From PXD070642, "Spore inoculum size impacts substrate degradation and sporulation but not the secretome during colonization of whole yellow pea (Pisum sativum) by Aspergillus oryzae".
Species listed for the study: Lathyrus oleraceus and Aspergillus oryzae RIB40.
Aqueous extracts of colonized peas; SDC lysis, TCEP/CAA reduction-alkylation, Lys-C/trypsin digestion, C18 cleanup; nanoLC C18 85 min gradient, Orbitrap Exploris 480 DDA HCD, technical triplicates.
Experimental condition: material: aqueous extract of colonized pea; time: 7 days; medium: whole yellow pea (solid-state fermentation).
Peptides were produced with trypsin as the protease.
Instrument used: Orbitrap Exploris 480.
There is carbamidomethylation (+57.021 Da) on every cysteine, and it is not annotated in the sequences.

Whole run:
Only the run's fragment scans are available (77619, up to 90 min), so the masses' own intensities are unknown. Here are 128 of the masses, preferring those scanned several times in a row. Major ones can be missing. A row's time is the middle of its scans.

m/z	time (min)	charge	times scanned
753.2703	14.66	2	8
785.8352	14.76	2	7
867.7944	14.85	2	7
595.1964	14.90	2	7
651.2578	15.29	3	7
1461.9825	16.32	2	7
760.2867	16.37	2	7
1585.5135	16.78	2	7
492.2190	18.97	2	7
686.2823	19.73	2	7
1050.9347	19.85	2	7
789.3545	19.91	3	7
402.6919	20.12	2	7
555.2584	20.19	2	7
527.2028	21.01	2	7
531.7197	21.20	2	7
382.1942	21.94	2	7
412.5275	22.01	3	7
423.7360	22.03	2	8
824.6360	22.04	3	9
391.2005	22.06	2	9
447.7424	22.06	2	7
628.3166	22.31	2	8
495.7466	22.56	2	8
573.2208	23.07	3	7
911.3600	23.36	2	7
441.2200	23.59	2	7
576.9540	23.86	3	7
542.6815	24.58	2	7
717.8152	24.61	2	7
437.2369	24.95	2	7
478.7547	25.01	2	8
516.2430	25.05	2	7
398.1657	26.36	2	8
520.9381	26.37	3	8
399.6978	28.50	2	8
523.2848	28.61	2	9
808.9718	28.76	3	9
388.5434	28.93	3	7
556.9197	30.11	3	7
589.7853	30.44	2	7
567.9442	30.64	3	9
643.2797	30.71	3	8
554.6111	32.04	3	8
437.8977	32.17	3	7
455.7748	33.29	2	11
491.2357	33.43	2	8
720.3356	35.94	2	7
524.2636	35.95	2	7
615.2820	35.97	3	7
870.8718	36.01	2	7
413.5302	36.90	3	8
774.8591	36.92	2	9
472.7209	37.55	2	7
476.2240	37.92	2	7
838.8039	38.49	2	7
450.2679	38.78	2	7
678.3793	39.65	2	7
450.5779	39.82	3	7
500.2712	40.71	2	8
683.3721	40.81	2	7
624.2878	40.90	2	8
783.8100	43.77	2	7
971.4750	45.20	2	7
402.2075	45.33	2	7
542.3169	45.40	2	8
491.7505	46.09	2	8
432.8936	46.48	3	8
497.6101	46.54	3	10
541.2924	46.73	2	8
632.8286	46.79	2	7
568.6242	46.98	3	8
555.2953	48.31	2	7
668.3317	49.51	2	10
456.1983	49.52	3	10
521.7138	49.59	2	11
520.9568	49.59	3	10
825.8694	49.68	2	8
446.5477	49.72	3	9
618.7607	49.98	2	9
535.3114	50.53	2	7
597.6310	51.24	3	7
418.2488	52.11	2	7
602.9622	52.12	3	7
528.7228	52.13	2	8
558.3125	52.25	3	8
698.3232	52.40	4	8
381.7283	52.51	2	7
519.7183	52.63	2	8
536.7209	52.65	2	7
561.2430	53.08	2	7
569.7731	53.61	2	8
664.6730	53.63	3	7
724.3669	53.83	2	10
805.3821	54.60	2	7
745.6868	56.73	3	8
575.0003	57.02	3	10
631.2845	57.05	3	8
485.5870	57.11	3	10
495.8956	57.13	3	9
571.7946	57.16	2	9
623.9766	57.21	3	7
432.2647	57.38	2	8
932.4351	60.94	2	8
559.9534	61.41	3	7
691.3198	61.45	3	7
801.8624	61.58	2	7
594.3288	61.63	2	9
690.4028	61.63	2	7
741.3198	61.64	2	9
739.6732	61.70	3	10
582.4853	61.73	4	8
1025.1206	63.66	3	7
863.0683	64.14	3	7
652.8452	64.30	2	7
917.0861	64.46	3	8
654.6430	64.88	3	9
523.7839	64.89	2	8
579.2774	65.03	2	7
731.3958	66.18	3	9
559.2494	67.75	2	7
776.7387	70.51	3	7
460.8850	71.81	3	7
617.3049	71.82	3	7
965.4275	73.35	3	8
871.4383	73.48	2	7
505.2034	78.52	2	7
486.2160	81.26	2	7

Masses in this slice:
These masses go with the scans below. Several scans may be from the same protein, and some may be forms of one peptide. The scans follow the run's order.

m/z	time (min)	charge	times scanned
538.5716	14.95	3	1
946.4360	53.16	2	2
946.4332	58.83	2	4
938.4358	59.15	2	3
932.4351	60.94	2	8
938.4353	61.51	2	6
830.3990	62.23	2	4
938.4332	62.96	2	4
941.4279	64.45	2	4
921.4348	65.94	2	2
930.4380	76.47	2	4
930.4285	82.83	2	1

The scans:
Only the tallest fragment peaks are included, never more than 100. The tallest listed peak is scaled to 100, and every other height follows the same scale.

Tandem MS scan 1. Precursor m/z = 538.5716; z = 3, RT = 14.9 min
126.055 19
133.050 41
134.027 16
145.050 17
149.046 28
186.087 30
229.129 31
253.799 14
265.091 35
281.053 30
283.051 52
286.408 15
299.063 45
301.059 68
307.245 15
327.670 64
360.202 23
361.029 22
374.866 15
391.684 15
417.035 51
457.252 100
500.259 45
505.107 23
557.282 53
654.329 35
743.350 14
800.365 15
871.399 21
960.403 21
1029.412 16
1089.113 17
Top hit: GQEQHYAGGNDPANR
Probability: 90%
Lower-ranked matches: nothing close
Source protein: Alpha-amylase A type-3 (amy3, P0C1B4) (or a close relative)
Interpreted peaks:
* 360.202 = y3
* 457.252 = y4
* 229.129 = y4 2+
* 743.350 = y7
* 800.365 = y8
* 871.399 = y9
* 186.087 = b2
* 391.684 = y8-H2O 2+

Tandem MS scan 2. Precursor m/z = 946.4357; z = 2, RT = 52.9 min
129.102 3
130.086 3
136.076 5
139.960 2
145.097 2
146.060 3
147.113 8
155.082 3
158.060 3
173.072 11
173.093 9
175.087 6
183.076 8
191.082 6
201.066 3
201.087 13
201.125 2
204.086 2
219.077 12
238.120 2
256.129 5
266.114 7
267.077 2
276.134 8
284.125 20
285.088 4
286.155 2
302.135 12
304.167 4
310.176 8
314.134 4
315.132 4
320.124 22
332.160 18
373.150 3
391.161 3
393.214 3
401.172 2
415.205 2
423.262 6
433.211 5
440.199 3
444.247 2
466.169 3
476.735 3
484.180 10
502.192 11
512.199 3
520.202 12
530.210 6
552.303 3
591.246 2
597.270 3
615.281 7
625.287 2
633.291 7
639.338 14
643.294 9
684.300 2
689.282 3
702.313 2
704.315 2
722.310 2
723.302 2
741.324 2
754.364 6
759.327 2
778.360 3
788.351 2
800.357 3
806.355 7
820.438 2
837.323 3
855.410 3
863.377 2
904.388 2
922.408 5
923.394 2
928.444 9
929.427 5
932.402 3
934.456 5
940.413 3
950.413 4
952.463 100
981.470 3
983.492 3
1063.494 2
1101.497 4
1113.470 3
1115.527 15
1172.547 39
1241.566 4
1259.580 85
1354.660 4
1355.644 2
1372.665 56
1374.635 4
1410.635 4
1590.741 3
Top hit: EATW[Dioxidation]LSGYPTDSELYK
Probability: 90%
Lower-ranked matches: nothing close
Source protein: Alpha-amylase A type-3 (amy3, P0C1B4) (or a close relative)
Interpreted peaks:
* 147.113 = y1
* 310.176 = y2
* 423.262 = y3
* 552.303 = y4
* 639.338 = y5
* 754.364 = y6
* 855.410 = y7
* 952.463 = y8
* 476.735 = y8 2+
* 1115.527 = y9
* 1172.547 = y10
* 1259.580 = y11
* 1372.665 = y12
* 1590.741 = y13
* 201.087 = b2
* 302.135 = b3
* 520.202 = b4
* 633.291 = b5
* 940.413 = b8
* 129.102 = y1-H2O
* 130.086 = y1-NH3
* 934.456 = y8-H2O
* 1241.566 = y11-H2O
* 1354.660 = y12-H2O
* 1355.644 = y12-NH3
* 183.076 = b2-H2O
* 284.125 = b3-H2O
* 502.192 = b4-H2O
* 615.281 = b5-H2O
* 702.313 = b6-H2O
* 759.327 = b7-H2O
* 173.093 = a2
* 201.125 = int. LS
* 304.167 = int. W[Dioxidation]L-CO
* 314.134 = int. PTD
* 320.124 = int. TW[Dioxidation]
* 332.160 = int. W[Dioxidation]L
* 373.150 = int. ATW[Dioxidation]-H2O
* 391.161 = int. ATW[Dioxidation]
* 433.211 = int. TW[Dioxidation]L
* 530.210 = int. PTDSE
* 643.294 = int. PTDSEL
* 136.076 = Imm-Y

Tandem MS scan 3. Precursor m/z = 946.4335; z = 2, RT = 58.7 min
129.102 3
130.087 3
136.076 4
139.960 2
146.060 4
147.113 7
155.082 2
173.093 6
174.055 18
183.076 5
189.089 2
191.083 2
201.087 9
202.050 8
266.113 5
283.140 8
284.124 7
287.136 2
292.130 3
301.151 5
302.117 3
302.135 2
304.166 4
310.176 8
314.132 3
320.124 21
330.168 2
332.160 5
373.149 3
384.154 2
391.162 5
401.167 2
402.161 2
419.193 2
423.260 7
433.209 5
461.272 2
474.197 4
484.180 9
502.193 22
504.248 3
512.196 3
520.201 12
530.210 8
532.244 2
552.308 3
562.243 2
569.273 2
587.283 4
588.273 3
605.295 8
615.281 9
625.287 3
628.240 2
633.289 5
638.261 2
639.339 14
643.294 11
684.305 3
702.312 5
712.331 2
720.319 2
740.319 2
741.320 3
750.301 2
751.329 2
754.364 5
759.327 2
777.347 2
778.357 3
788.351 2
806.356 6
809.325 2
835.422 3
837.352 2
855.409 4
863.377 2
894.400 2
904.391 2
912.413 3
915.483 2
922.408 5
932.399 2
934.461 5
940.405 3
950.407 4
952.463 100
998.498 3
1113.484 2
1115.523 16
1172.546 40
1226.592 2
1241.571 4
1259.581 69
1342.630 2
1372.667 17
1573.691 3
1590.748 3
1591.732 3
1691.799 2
Same precursor as scan 2, but 6 min later. The peaks in common include that scan's y6, y7, y8, y9, y10, y11, y12 and y13.
Top hit: EATW[Dioxidation]LSGYPTDSELYK
Probability: 90%
Lower-ranked matches: nothing close
Source protein: Alpha-amylase A type-3 (amy3, P0C1B4) (or a close relative)
Interpreted peaks:
* 147.113 = y1
* 310.176 = y2
* 423.260 = y3
* 552.308 = y4
* 639.339 = y5
* 754.364 = y6
* 855.409 = y7
* 952.463 = y8
* 1115.523 = y9
* 1172.546 = y10
* 1259.581 = y11
* 1372.667 = y12
* 1590.748 = y13
* 1691.799 = y14
* 201.087 = b2
* 302.135 = b3
* 520.201 = b4
* 633.289 = b5
* 720.319 = b6
* 777.347 = b7
* 940.405 = b8
* 129.102 = y1-H2O
* 130.087 = y1-NH3
* 934.461 = y8-H2O
* 1241.571 = y11-H2O
* 183.076 = b2-H2O
* 284.124 = b3-H2O
* 502.193 = b4-H2O
* 615.281 = b5-H2O
* 702.312 = b6-H2O
* 759.327 = b7-H2O
* 173.093 = a2
* 605.295 = a5
* 912.413 = a8
* 292.130 = int. TW[Dioxidation]-CO
* 304.166 = int. W[Dioxidation]L-CO
* 320.124 = int. TW[Dioxidation]
* 330.168 = int. SEL
* 332.160 = int. W[Dioxidation]L
* 373.149 = int. ATW[Dioxidation]-H2O
* 391.162 = int. ATW[Dioxidation]
* 401.167 = int. PTDS
* 419.193 = int. W[Dioxidation]LS
* 433.209 = int. TW[Dioxidation]L
* 504.248 = int. ATW[Dioxidation]L
* 530.210 = int. PTDSE
* 643.294 = int. PTDSEL
* 136.076 = Imm-Y

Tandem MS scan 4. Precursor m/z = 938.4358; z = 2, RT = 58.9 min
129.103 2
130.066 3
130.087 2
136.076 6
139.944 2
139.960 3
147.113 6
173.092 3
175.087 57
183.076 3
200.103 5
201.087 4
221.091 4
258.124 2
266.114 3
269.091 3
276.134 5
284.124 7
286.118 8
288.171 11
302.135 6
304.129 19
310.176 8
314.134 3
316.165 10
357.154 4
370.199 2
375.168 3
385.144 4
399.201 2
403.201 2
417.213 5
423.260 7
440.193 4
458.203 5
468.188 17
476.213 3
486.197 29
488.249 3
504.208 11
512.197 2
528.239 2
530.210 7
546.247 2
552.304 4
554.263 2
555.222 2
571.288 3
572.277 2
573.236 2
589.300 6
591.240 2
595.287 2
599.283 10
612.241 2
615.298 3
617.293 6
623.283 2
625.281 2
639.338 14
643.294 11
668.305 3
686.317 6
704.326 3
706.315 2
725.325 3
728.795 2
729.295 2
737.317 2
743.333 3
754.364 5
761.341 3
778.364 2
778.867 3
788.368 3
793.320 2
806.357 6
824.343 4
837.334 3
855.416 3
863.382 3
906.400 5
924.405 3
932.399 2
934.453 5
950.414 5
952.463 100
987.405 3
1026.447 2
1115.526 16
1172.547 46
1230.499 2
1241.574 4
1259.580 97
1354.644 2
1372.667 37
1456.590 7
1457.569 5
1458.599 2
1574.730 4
Compared with scan 3, this peptide measures about 16.00 Da lighter. Recurring here: that scan's y5, y6, y7, y8, y9, y10, y11 and y12. Moved by the same mass: scan 3's b4 to 504.208, b5 to 617.293, b6 to 704.326, b7 to 761.341, b8 to 924.405.
Top hit: EATW[Oxidation]LSGYPTDSELYK
Probability: 90%
Lower-ranked matches: nothing close
Source protein: Alpha-amylase A type-3 (amy3, P0C1B4) (or a close relative)
Interpreted peaks:
* 147.113 = y1
* 310.176 = y2
* 423.260 = y3
* 552.304 = y4
* 639.338 = y5
* 754.364 = y6
* 855.416 = y7
* 952.463 = y8
* 1115.526 = y9
* 1172.547 = y10
* 1259.580 = y11
* 1372.667 = y12
* 1574.730 = y13
* 201.087 = b2
* 302.135 = b3
* 504.208 = b4
* 617.293 = b5
* 704.326 = b6
* 761.341 = b7
* 924.405 = b8
* 129.103 = y1-H2O
* 130.087 = y1-NH3
* 934.453 = y8-H2O
* 1241.574 = y11-H2O
* 1354.644 = y12-H2O
* 778.867 = y13-H2O 2+
* 183.076 = b2-H2O
* 284.124 = b3-H2O
* 486.197 = b4-H2O
* 599.283 = b5-H2O
* 686.317 = b6-H2O
* 743.333 = b7-H2O
* 906.400 = b8-H2O
* 173.092 = a2
* 476.213 = a4
* 589.300 = a5
* 221.091 = int. GY
* 276.134 = int. TW[Oxidation]-CO
* 286.118 = int. TW[Oxidation]-H2O
* 288.171 = int. W[Oxidation]L-CO
* 304.129 = int. TW[Oxidation]
* 314.134 = int. PTD
* 316.165 = int. W[Oxidation]L
* 357.154 = int. ATW[Oxidation]-H2O
* 375.168 = int. ATW[Oxidation]
* 399.201 = int. TW[Oxidation]L-H2O
* 403.201 = int. W[Oxidation]LS
* 417.213 = int. TW[Oxidation]L
* 488.249 = int. ATW[Oxidation]L
* 530.210 = int. PTDSE
* 643.294 = int. PTDSEL
* 136.076 = Imm-Y

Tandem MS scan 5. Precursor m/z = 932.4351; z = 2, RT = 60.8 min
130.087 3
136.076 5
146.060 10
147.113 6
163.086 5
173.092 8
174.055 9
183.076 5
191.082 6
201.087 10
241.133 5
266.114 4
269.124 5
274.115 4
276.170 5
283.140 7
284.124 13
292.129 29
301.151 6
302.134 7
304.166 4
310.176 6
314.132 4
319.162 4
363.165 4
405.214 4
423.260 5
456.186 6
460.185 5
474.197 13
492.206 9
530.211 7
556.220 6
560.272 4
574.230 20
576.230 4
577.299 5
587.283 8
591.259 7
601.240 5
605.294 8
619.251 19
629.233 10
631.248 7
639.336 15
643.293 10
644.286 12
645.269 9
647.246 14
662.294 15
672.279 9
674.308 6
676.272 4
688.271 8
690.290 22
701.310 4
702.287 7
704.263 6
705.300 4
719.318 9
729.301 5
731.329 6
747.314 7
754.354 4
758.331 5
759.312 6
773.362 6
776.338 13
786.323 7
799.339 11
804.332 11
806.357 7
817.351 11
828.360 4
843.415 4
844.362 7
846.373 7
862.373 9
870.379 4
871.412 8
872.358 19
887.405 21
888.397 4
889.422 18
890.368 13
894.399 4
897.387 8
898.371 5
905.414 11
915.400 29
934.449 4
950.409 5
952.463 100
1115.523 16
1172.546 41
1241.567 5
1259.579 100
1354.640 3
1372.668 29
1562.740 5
Relative to scan 4, this peptide measures about 12.00 Da lighter. Recurring here: scan 4's y3, y5, y6, y8, y9, y10, y11 and y12. Shifted by that mass: scan 4's b4 to 492.206, b5 to 605.294, y13 to 1562.740.
Top hit: EATW[Trp->Kynurenin]LSGYPTDSELYK
Probability: 90%
Lower-ranked matches: nothing close
Source protein: Alpha-amylase A type-3 (amy3, P0C1B4) (or a close relative)
Interpreted peaks:
* 147.113 = y1
* 310.176 = y2
* 423.260 = y3
* 639.336 = y5
* 754.354 = y6
* 952.463 = y8
* 1115.523 = y9
* 1172.546 = y10
* 1259.579 = y11
* 1372.668 = y12
* 1562.740 = y13
* 201.087 = b2
* 302.134 = b3
* 492.206 = b4
* 605.294 = b5
* 130.087 = y1-NH3
* 934.449 = y8-H2O
* 1241.567 = y11-H2O
* 1354.640 = y12-H2O
* 773.362 = y13-NH3 2+
* 183.076 = b2-H2O
* 284.124 = b3-H2O
* 474.197 = b4-H2O
* 587.283 = b5-H2O
* 674.308 = b6-H2O
* 731.329 = b7-H2O
* 894.399 = b8-H2O
* 173.092 = a2
* 577.299 = a5
* 276.170 = int. W[Trp->Kynurenin]L-CO
* 292.129 = int. TW[Trp->Kynurenin]
* 304.166 = int. W[Trp->Kynurenin]L
* 363.165 = int. ATW[Trp->Kynurenin]
* 405.214 = int. TW[Trp->Kynurenin]L
* 530.211 = int. PTDSE
* 643.293 = int. PTDSEL
* 136.076 = Imm-Y

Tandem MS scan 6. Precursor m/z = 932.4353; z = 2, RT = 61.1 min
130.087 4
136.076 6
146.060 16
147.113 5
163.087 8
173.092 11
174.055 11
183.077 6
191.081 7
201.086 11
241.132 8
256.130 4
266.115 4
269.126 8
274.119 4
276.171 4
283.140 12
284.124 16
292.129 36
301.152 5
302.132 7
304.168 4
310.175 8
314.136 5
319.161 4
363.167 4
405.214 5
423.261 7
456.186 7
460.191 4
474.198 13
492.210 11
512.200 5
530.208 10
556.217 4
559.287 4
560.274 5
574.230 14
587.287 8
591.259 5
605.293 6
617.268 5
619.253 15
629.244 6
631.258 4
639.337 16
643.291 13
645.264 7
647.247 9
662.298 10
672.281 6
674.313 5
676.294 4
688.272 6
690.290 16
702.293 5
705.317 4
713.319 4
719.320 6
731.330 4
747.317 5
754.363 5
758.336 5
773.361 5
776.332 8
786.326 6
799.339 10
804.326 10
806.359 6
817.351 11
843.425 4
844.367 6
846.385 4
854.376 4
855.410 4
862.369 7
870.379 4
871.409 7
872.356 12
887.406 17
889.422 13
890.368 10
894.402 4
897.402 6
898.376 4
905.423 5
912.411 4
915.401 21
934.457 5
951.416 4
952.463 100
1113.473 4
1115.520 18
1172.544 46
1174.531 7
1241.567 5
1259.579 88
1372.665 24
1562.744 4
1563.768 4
The same precursor as scan 5 and at about the same time. Shared peaks include scan 5's y5, y6, y8, y9, y10, y11, y12 and y13.
Top hit: EATW[Trp->Kynurenin]LSGYPTDSELYK
Probability: 90%
Lower-ranked matches: nothing close
Source protein: Alpha-amylase A type-3 (amy3, P0C1B4) (or a close relative)
Interpreted peaks:
* 147.113 = y1
* 310.175 = y2
* 423.261 = y3
* 639.337 = y5
* 754.363 = y6
* 855.410 = y7
* 952.463 = y8
* 1115.520 = y9
* 1172.544 = y10
* 1259.579 = y11
* 1372.665 = y12
* 1562.744 = y13
* 201.086 = b2
* 302.132 = b3
* 492.210 = b4
* 605.293 = b5
* 912.411 = b8
* 130.087 = y1-NH3
* 934.457 = y8-H2O
* 1241.567 = y11-H2O
* 773.361 = y13-NH3 2+
* 183.077 = b2-H2O
* 284.124 = b3-H2O
* 474.198 = b4-H2O
* 587.287 = b5-H2O
* 674.313 = b6-H2O
* 731.330 = b7-H2O
* 894.402 = b8-H2O
* 173.092 = a2
* 274.119 = int. TW[Trp->Kynurenin]-H2O
* 276.171 = int. W[Trp->Kynurenin]L-CO
* 292.129 = int. TW[Trp->Kynurenin]
* 304.168 = int. W[Trp->Kynurenin]L
* 314.136 = int. PTD
* 363.167 = int. ATW[Trp->Kynurenin]
* 405.214 = int. TW[Trp->Kynurenin]L
* 530.208 = int. PTDSE
* 643.291 = int. PTDSEL
* 136.076 = Imm-Y

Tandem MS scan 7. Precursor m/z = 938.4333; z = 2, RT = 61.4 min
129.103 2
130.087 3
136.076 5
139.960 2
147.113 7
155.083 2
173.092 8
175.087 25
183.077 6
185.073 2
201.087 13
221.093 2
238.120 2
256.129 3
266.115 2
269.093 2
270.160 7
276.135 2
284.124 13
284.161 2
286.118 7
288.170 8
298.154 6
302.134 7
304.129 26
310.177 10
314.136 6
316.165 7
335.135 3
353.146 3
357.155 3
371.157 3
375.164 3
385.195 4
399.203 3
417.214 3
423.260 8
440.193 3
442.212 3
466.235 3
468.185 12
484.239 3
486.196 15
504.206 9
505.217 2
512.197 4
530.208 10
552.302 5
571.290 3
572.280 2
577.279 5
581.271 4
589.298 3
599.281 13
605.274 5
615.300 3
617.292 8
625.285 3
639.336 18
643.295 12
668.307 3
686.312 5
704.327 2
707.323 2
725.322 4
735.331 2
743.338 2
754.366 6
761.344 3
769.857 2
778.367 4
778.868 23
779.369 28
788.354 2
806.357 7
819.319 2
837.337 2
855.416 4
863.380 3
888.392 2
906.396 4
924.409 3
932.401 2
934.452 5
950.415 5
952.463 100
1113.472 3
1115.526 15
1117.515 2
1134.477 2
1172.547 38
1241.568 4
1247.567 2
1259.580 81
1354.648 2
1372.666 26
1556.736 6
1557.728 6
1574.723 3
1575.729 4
The same precursor as scan 4, but 2 min later. The peaks in common include that scan's y6, y7, y8, y9, y10, y11, y12 and y13.
Top hit: EATW[Oxidation]LSGYPTDSELYK
Probability: 90%
Lower-ranked matches: nothing close
Source protein: Alpha-amylase A type-3 (amy3, P0C1B4) (or a close relative)
Interpreted peaks:
* 147.113 = y1
* 310.177 = y2
* 423.260 = y3
* 552.302 = y4
* 639.336 = y5
* 754.366 = y6
* 855.416 = y7
* 952.463 = y8
* 1115.526 = y9
* 1172.547 = y10
* 1259.580 = y11
* 1372.666 = y12
* 1574.723 = y13
* 201.087 = b2
* 302.134 = b3
* 504.206 = b4
* 617.292 = b5
* 704.327 = b6
* 761.344 = b7
* 924.409 = b8
* 129.103 = y1-H2O
* 130.087 = y1-NH3
* 934.452 = y8-H2O
* 1241.568 = y11-H2O
* 1354.648 = y12-H2O
* 1556.736 = y13-H2O
* 1557.728 = y13-NH3
* 778.868 = y13-H2O 2+
* 779.369 = y13-NH3 2+
* 183.077 = b2-H2O
* 284.124 = b3-H2O
* 486.196 = b4-H2O
* 599.281 = b5-H2O
* 686.312 = b6-H2O
* 743.338 = b7-H2O
* 906.396 = b8-H2O
* 173.092 = a2
* 589.298 = a5
* 221.093 = int. GY
* 276.135 = int. TW[Oxidation]-CO
* 286.118 = int. TW[Oxidation]-H2O
* 288.170 = int. W[Oxidation]L-CO
* 304.129 = int. TW[Oxidation]
* 314.136 = int. PTD
* 316.165 = int. W[Oxidation]L
* 357.155 = int. ATW[Oxidation]-H2O
* 375.164 = int. ATW[Oxidation]
* 399.203 = int. TW[Oxidation]L-H2O
* 417.214 = int. TW[Oxidation]L
* 530.208 = int. PTDSE
* 643.295 = int. PTDSEL
* 136.076 = Imm-Y
* 1575.729 = y13 isotope

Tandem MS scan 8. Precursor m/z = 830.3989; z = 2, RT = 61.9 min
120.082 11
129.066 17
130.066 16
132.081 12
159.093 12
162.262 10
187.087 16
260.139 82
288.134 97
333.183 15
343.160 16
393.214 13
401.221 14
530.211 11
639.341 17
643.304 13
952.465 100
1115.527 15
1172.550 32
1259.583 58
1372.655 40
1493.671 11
Relative to scan 5, this peptide measures about 204.07 Da lighter. Shared peaks include scan 5's y5, y8, y9, y10, y11 and y12. Moved by the same mass: scan 5's b4 to 288.134 (b2 here), b5 to 401.221 (b3 here).
Top hit: TWLSGYPTDSELYK
Probability: 90%
Lower-ranked matches: nothing close
Source protein: Alpha-amylase A type-3 (amy3, P0C1B4) (or a close relative)
Interpreted peaks:
* 639.341 = y5
* 952.465 = y8
* 1115.527 = y9
* 1172.550 = y10
* 1259.583 = y11
* 1372.655 = y12
* 288.134 = b2
* 401.221 = b3
* 260.139 = a2
* 530.211 = int. PTDSE
* 159.093 = Imm-W

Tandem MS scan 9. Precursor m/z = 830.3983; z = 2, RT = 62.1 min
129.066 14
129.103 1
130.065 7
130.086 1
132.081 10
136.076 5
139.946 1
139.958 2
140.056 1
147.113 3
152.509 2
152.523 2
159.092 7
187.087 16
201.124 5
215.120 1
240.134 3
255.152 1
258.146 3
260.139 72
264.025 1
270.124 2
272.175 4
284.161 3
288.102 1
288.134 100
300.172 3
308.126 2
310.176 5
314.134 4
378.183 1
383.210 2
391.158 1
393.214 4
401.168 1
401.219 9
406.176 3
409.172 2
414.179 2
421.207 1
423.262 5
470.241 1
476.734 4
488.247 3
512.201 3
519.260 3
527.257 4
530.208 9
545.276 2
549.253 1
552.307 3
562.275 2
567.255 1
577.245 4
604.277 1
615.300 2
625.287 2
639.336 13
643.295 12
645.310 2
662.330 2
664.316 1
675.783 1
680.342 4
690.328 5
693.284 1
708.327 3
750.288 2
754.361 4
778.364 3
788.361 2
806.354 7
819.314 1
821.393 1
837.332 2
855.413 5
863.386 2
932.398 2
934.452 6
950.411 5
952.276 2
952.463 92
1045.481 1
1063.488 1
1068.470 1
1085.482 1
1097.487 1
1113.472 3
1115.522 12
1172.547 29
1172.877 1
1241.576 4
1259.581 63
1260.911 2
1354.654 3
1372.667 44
Same precursor as scan 8 and at about the same time. The peaks in common include that scan's b2, b3, y5, y8, y9, y10, y11 and y12.
Top hit: TWLSGYPTDSELYK
Probability: 99%
Lower-ranked matches: nothing close
Source protein: Alpha-amylase A type-3 (amy3, P0C1B4) (or a close relative)
Interpreted peaks:
* 147.113 = y1
* 310.176 = y2
* 423.262 = y3
* 552.307 = y4
* 639.336 = y5
* 754.361 = y6
* 855.413 = y7
* 952.463 = y8
* 476.734 = y8 2+
* 1115.522 = y9
* 1172.547 = y10
* 1259.581 = y11
* 1372.667 = y12
* 288.134 = b2
* 401.219 = b3
* 488.247 = b4
* 545.276 = b5
* 129.103 = y1-H2O
* 130.086 = y1-NH3
* 934.452 = y8-H2O
* 1241.576 = y11-H2O
* 1354.654 = y12-H2O
* 270.124 = b2-H2O
* 383.210 = b3-H2O
* 470.241 = b4-H2O
* 527.257 = b5-H2O
* 690.328 = b6-H2O
* 260.139 = a2
* 821.393 = precursor-H2O 2+
* 201.124 = int. LS
* 240.134 = int. LSG-H2O
* 258.146 = int. LSG
* 272.175 = int. WL-CO
* 300.172 = int. WL
* 308.126 = int. SGY
* 314.134 = int. PTD
* 401.168 = int. PTDS
* 421.207 = int. LSGY
* 530.208 = int. PTDSE
* 643.295 = int. PTDSEL
* 136.076 = Imm-Y
* 159.092 = Imm-W

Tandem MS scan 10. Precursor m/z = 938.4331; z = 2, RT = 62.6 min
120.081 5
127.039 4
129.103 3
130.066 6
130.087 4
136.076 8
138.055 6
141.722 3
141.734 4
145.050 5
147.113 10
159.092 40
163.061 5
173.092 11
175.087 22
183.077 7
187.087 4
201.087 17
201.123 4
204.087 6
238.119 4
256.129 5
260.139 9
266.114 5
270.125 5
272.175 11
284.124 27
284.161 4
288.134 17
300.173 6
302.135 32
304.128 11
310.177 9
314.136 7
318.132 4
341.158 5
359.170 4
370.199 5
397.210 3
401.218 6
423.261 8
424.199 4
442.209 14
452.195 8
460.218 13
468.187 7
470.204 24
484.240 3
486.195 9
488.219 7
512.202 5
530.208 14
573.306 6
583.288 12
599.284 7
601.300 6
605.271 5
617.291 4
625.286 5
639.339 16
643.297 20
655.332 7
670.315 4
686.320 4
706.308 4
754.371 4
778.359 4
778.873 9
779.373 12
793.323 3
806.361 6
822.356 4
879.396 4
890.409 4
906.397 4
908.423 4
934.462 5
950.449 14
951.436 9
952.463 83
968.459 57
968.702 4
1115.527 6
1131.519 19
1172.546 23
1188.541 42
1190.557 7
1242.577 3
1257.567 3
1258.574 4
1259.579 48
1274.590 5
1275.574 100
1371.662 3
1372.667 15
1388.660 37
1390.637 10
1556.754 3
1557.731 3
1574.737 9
The same precursor as scan 7. A modification may sit on another residue here, which would move the fragments between the two sites. Shared peaks include that scan's b2, b3, y1, y2, y3, y5, y6 and y13.
Top hit: EATWLSGYP[Oxidation]TDSELYK
Probability: 70%
Lower-ranked matches: anything else [30%]
Source protein: Alpha-amylase A type-3 (amy3, P0C1B4) (or a close relative), if the peptide is right
Interpreted peaks:
* 147.113 = y1
* 310.177 = y2
* 423.261 = y3
* 639.339 = y5
* 754.371 = y6
* 968.459 = y8
* 1131.519 = y9
* 1188.541 = y10
* 1275.574 = y11
* 1388.660 = y12
* 1574.737 = y13
* 201.087 = b2
* 302.135 = b3
* 488.219 = b4
* 601.300 = b5
* 908.423 = b8
* 129.103 = y1-H2O
* 130.087 = y1-NH3
* 950.449 = y8-H2O
* 951.436 = y8-NH3
* 1257.567 = y11-H2O
* 686.320 = y12-NH3 2+
* 1557.731 = y13-NH3
* 778.873 = y13-H2O 2+
* 183.077 = b2-H2O
* 284.124 = b3-H2O
* 470.204 = b4-H2O
* 583.288 = b5-H2O
* 670.315 = b6-H2O
* 890.409 = b8-H2O
* 173.092 = a2
* 460.218 = a4
* 573.306 = a5
* 201.123 = int. LS
* 260.139 = int. TW-CO
* 270.125 = int. TW-H2O
* 272.175 = int. WL-CO
* 288.134 = int. TW
* 300.173 = int. WL
* 359.170 = int. ATW
* 401.218 = int. TWL
* 136.076 = Imm-Y
* 159.092 = Imm-W
* 779.373 = y13-H2O 2+ isotope
* 1258.574 = y11-H2O isotope

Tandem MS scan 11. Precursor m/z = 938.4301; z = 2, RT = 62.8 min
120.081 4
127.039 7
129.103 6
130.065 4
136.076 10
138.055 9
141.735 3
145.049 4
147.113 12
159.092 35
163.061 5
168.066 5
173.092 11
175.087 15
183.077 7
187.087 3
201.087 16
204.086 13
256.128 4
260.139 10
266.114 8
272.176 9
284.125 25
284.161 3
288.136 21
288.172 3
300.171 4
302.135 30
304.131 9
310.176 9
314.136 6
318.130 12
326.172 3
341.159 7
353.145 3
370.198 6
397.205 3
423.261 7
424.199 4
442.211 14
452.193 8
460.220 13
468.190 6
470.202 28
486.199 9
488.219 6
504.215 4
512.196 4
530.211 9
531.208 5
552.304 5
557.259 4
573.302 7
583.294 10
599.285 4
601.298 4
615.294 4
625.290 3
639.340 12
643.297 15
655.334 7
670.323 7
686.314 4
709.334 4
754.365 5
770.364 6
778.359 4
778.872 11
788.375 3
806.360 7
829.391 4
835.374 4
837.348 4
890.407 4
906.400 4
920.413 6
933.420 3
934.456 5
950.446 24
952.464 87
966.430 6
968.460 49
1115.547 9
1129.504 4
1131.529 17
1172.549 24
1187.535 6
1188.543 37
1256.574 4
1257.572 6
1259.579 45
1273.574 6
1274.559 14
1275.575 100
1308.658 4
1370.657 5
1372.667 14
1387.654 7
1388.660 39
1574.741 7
The same precursor as scan 7. A modification may sit on another residue here, which would move the fragments between the two sites. Recurring here: that scan's b3, y1, y2, y3, y4, y5, y6 and y13.
Top hit: EATWLSGYP[Oxidation]TDSELYK
Probability: 70%
Lower-ranked matches: anything else [30%]
Source protein: Alpha-amylase A type-3 (amy3, P0C1B4) (or a close relative), if the peptide is right
Interpreted peaks:
* 147.113 = y1
* 310.176 = y2
* 423.261 = y3
* 552.304 = y4
* 639.340 = y5
* 754.365 = y6
* 968.460 = y8
* 1131.529 = y9
* 1188.543 = y10
* 1275.575 = y11
* 1388.660 = y12
* 1574.741 = y13
* 201.087 = b2
* 302.135 = b3
* 488.219 = b4
* 601.298 = b5
* 129.103 = y1-H2O
* 950.446 = y8-H2O
* 557.259 = y9-H2O 2+
* 1257.572 = y11-H2O
* 1370.657 = y12-H2O
* 686.314 = y12-NH3 2+
* 778.872 = y13-H2O 2+
* 829.391 = y14-H2O 2+
* 183.077 = b2-H2O
* 284.125 = b3-H2O
* 470.202 = b4-H2O
* 583.294 = b5-H2O
* 670.323 = b6-H2O
* 890.407 = b8-H2O
* 173.092 = a2
* 460.220 = a4
* 573.302 = a5
* 260.139 = int. TW-CO
* 272.176 = int. WL-CO
* 288.136 = int. TW
* 300.171 = int. WL
* 136.076 = Imm-Y
* 159.092 = Imm-W

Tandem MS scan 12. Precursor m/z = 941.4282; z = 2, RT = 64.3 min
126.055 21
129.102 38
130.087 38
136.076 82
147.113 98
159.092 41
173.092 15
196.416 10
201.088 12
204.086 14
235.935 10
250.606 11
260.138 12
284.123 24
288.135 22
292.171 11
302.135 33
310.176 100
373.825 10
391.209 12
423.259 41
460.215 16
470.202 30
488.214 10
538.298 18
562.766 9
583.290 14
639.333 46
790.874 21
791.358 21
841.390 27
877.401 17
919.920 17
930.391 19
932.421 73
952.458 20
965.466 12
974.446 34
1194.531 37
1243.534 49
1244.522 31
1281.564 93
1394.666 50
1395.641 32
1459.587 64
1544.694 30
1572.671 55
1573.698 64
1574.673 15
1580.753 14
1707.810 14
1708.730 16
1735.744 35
Relative to scan 4, this peptide measures about 5.98 Da heavier. The peaks in common include scan 4's b2, b3, y1, y2, y3 and y5.
Top hit: EATWLSGYPTDSELYK with a sodium ion in place of a proton (+21.982 Da) (unlocalised)
Probability: 90%
Lower-ranked matches: nothing close
Source protein: Alpha-amylase A type-3 (amy3, P0C1B4) (or a close relative)
Interpreted peaks:
* 147.113 = y1
* 310.176 = y2
* 423.259 = y3
* 639.333 = y5
* 877.401 = y7
* 974.446 = y8
* 1194.531 = y10
* 1281.564 = y11
* 1394.666 = y12
* 1580.753 = y13
* 790.874 = y13 2+
* 841.390 = y14 2+
* 201.088 = b2
* 302.135 = b3
* 488.214 = b4
* 1243.534 = b11
* 1459.587 = b13
* 1572.671 = b14
* 1735.744 = b15
* 129.102 = y1-H2O
* 130.087 = y1-NH3
* 284.123 = b3-H2O
* 470.202 = b4-H2O
* 583.290 = b5-H2O
* 173.092 = a2
* 1544.694 = a14
* 932.421 = precursor-H2O 2+
* 260.138 = int. TW-CO
* 288.135 = int. TW
* 136.076 = Imm-Y
* 159.092 = Imm-W

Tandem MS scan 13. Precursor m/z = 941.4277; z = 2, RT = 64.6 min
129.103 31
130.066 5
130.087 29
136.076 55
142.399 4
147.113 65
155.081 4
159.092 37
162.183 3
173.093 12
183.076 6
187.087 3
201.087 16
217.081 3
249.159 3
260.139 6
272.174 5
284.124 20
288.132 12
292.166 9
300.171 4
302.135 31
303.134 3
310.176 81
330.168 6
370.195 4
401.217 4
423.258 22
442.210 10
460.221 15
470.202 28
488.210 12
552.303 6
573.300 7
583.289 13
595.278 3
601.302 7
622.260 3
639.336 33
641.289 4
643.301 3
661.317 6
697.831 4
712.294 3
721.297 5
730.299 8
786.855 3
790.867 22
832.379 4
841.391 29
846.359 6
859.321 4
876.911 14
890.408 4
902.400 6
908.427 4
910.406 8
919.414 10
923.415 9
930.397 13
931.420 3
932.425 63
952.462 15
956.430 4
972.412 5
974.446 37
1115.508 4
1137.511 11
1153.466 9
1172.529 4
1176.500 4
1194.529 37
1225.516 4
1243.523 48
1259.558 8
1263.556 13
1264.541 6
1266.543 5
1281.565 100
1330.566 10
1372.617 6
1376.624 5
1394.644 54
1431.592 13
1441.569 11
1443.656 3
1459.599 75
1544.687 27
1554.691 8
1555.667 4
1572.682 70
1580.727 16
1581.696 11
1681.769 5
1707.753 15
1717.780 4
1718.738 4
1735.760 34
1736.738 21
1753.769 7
Same precursor as scan 12 and at about the same time. Recurring here: that scan's y5, y8, y10, y11, y12, y13, y13 2+ and y14 2+.
Top hit: EATWLSGYPTDSELYK and a sodium ion in place of a proton (+21.982 Da), position not fixed by the fragments
Probability: 90%
Lower-ranked matches: nothing close
Source protein: Alpha-amylase A type-3 (amy3, P0C1B4) (or a close relative)
Interpreted peaks:
* 147.113 = y1
* 310.176 = y2
* 423.258 = y3
* 552.303 = y4
* 639.336 = y5
* 974.446 = y8
* 1137.511 = y9
* 1194.529 = y10
* 1281.565 = y11
* 641.289 = y11 2+
* 1394.644 = y12
* 697.831 = y12 2+
* 1580.727 = y13
* 790.867 = y13 2+
* 1681.769 = y14
* 841.391 = y14 2+
* 876.911 = y15 2+
* 201.087 = b2
* 302.135 = b3
* 488.210 = b4
* 601.302 = b5
* 908.427 = b8
* 1243.523 = b11
* 1330.566 = b12
* 1459.599 = b13
* 1572.682 = b14
* 1735.760 = b15
* 129.103 = y1-H2O
* 130.087 = y1-NH3
* 292.166 = y2-H2O
* 956.430 = y8-H2O
* 1263.556 = y11-H2O
* 1264.541 = y11-NH3
* 1376.624 = y12-H2O
* 832.379 = y14-H2O 2+
* 183.076 = b2-H2O
* 284.124 = b3-H2O
* 470.202 = b4-H2O
* 583.289 = b5-H2O
* 890.408 = b8-H2O
* 1225.516 = b11-H2O
* 1554.691 = b14-H2O
* 173.093 = a2
* 460.221 = a4
* 573.300 = a5
* 1544.687 = a14
* 1707.753 = a15
* 932.425 = precursor-H2O 2+
* 217.081 = int. SE
* 260.139 = int. TW-CO
* 272.174 = int. WL-CO
* 288.132 = int. TW
* 300.171 = int. WL
* 330.168 = int. SEL
* 401.217 = int. TWL
* 136.076 = Imm-Y
* 159.092 = Imm-W

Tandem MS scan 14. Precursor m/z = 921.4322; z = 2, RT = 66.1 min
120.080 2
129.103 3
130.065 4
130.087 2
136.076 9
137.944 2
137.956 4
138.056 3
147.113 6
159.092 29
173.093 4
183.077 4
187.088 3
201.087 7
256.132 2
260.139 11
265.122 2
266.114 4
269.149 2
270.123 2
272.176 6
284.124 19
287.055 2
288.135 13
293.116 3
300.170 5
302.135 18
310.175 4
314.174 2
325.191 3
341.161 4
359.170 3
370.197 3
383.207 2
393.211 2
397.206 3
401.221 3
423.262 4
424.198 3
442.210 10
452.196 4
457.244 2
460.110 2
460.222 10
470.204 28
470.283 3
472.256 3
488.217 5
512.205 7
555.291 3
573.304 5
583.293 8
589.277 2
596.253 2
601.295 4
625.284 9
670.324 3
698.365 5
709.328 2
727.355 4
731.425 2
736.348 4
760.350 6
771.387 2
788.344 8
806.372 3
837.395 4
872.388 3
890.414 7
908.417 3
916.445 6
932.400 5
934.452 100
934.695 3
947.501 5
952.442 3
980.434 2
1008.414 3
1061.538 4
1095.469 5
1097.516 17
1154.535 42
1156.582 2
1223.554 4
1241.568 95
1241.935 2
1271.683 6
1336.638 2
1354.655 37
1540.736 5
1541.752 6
Top hit: EATWLSGYPTD[Dehydrated]SELYK
Probability: 35%
Lower-ranked matches: EATWLSGYPTDS[Dehydrated]ELYK [35%]; EATWLSGYPTDSE[Dehydrated]LYK [15%]; anything else [15%]
Same sequence; the site is what is uncertain.
Source protein: Alpha-amylase A type-3 (amy3, P0C1B4) (or a close relative)
Interpreted peaks for the leading candidate:
* 147.113 = y1
* 310.175 = y2
* 423.262 = y3
* 736.348 = y6
* 837.395 = y7
* 934.452 = y8
* 1097.516 = y9
* 1154.535 = y10
* 1241.568 = y11
* 1354.655 = y12
* 1540.736 = y13
* 201.087 = b2
* 302.135 = b3
* 488.217 = b4
* 601.295 = b5
* 908.417 = b8
* 129.103 = y1-H2O
* 130.087 = y1-NH3
* 916.445 = y8-H2O
* 1223.554 = y11-H2O
* 1336.638 = y12-H2O
* 183.077 = b2-H2O
* 284.124 = b3-H2O
* 470.204 = b4-H2O
* 583.293 = b5-H2O
* 670.324 = b6-H2O
* 890.414 = b8-H2O
* 173.093 = a2
* 460.222 = a4
* 573.304 = a5
* 260.139 = int. TW-CO
* 270.123 = int. TW-H2O
* 272.176 = int. WL-CO
* 288.135 = int. TW
* 300.170 = int. WL
* 341.161 = int. ATW-H2O
* 359.170 = int. ATW
* 383.207 = int. TWL-H2O
* 401.221 = int. TWL
* 472.256 = int. ATWL
* 625.284 = int. PTD[Dehydrated]SEL
* 136.076 = Imm-Y
* 159.092 = Imm-W
* 1541.752 = y13 isotope

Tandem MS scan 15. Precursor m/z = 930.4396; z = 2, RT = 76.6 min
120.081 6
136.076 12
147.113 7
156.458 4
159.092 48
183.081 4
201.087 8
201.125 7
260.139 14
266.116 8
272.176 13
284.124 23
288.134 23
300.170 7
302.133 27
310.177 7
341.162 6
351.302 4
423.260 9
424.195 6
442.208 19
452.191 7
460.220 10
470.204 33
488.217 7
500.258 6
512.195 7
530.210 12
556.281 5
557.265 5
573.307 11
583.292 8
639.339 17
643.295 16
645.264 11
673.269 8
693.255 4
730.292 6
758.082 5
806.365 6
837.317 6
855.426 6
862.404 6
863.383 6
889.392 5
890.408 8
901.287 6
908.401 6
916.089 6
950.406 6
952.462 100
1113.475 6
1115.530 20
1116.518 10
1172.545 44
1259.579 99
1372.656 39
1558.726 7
Relative to scan 5, the neutral mass is about 3.99 Da lighter. The peaks in common include scan 5's y2, y3, y5, y8, y9, y10, y11 and y12. Moved by the same mass: scan 5's b4 to 488.217, y13 to 1558.726.
Top hit: EATWLSGYPTDSELYK
Probability: 99%
Lower-ranked matches: nothing close
Source protein: Alpha-amylase A type-3 (amy3, P0C1B4) (or a close relative)
Interpreted peaks:
* 147.113 = y1
* 310.177 = y2
* 423.260 = y3
* 639.339 = y5
* 855.426 = y7
* 952.462 = y8
* 1115.530 = y9
* 1172.545 = y10
* 1259.579 = y11
* 1372.656 = y12
* 1558.726 = y13
* 201.087 = b2
* 302.133 = b3
* 488.217 = b4
* 908.401 = b8
* 284.124 = b3-H2O
* 470.204 = b4-H2O
* 583.292 = b5-H2O
* 890.408 = b8-H2O
* 460.220 = a4
* 201.125 = int. LS
* 260.139 = int. TW-CO
* 272.176 = int. WL-CO
* 288.134 = int. TW
* 300.170 = int. WL
* 530.210 = int. PTDSE
* 643.295 = int. PTDSEL
* 136.076 = Imm-Y
* 159.092 = Imm-W

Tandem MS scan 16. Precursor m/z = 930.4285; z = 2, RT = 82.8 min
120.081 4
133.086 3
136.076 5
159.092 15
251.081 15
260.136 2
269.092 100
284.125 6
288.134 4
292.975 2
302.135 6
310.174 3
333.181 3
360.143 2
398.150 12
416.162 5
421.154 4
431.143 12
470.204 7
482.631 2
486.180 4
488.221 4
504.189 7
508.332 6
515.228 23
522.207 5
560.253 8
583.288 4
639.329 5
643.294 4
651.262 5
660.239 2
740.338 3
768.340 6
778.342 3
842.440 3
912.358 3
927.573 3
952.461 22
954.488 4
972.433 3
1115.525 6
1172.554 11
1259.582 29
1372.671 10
Same precursor as scan 15, but 6 min later. The peaks in common include scan 15's b4, y2, y5, y8, y9, y10, y11 and y12.
Top hit: EATWLSGYPTDSELYK
Probability: 90%
Lower-ranked matches: nothing close
Source protein: Alpha-amylase A type-3 (amy3, P0C1B4) (or a close relative)
Interpreted peaks:
* 310.174 = y2
* 639.329 = y5
* 952.461 = y8
* 1115.525 = y9
* 1172.554 = y10
* 1259.582 = y11
* 1372.671 = y12
* 302.135 = b3
* 488.221 = b4
* 284.125 = b3-H2O
* 470.204 = b4-H2O
* 583.288 = b5-H2O
* 643.294 = int. PTDSEL
* 136.076 = Imm-Y
* 159.092 = Imm-W

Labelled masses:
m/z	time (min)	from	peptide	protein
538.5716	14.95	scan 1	GQEQHYAGGNDPANR	amy3 (or a close relative)
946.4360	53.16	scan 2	EATW[Dioxidation]LSGYPTDSELYK	amy3 (or a close relative)
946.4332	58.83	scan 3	EATW[Dioxidation]LSGYPTDSELYK	amy3 (or a close relative)
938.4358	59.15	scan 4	EATW[Oxidation]LSGYPTDSELYK	amy3 (or a close relative)
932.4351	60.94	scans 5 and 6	EATW[Trp->Kynurenin]LSGYPTDSELYK	amy3 (or a close relative)
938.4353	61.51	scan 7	EATW[Oxidation]LSGYPTDSELYK	amy3 (or a close relative)
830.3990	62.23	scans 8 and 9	TWLSGYPTDSELYK	amy3 (or a close relative)
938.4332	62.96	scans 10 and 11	EATWLSGYP[Oxidation]TDSELYK (uncertain)	amy3 (or a close relative), if the peptide is right
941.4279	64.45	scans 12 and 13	EATWLSGYPTDSELYK plus a sodium ion in place of a proton (+21.982 Da), site not determined	amy3 (or a close relative)
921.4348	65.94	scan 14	EATWLSGYPTD[Dehydrated]SELYK (site uncertain)	amy3 (or a close relative)
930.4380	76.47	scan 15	EATWLSGYPTDSELYK	amy3 (or a close relative)
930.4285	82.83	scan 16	EATWLSGYPTDSELYK	amy3 (or a close relative)

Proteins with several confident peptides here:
- Scans 1, 2, 3, 4, 5, 6, 7, 8, 9, 12, 13, 14, 15 and 16: 3 peptides of Alpha-amylase A type-3 (amy3, P0C1B4). These scans cover residues 351-381 of its 499 residues. Each could also come from a close relative. Scans 10 and 11 may belong here too.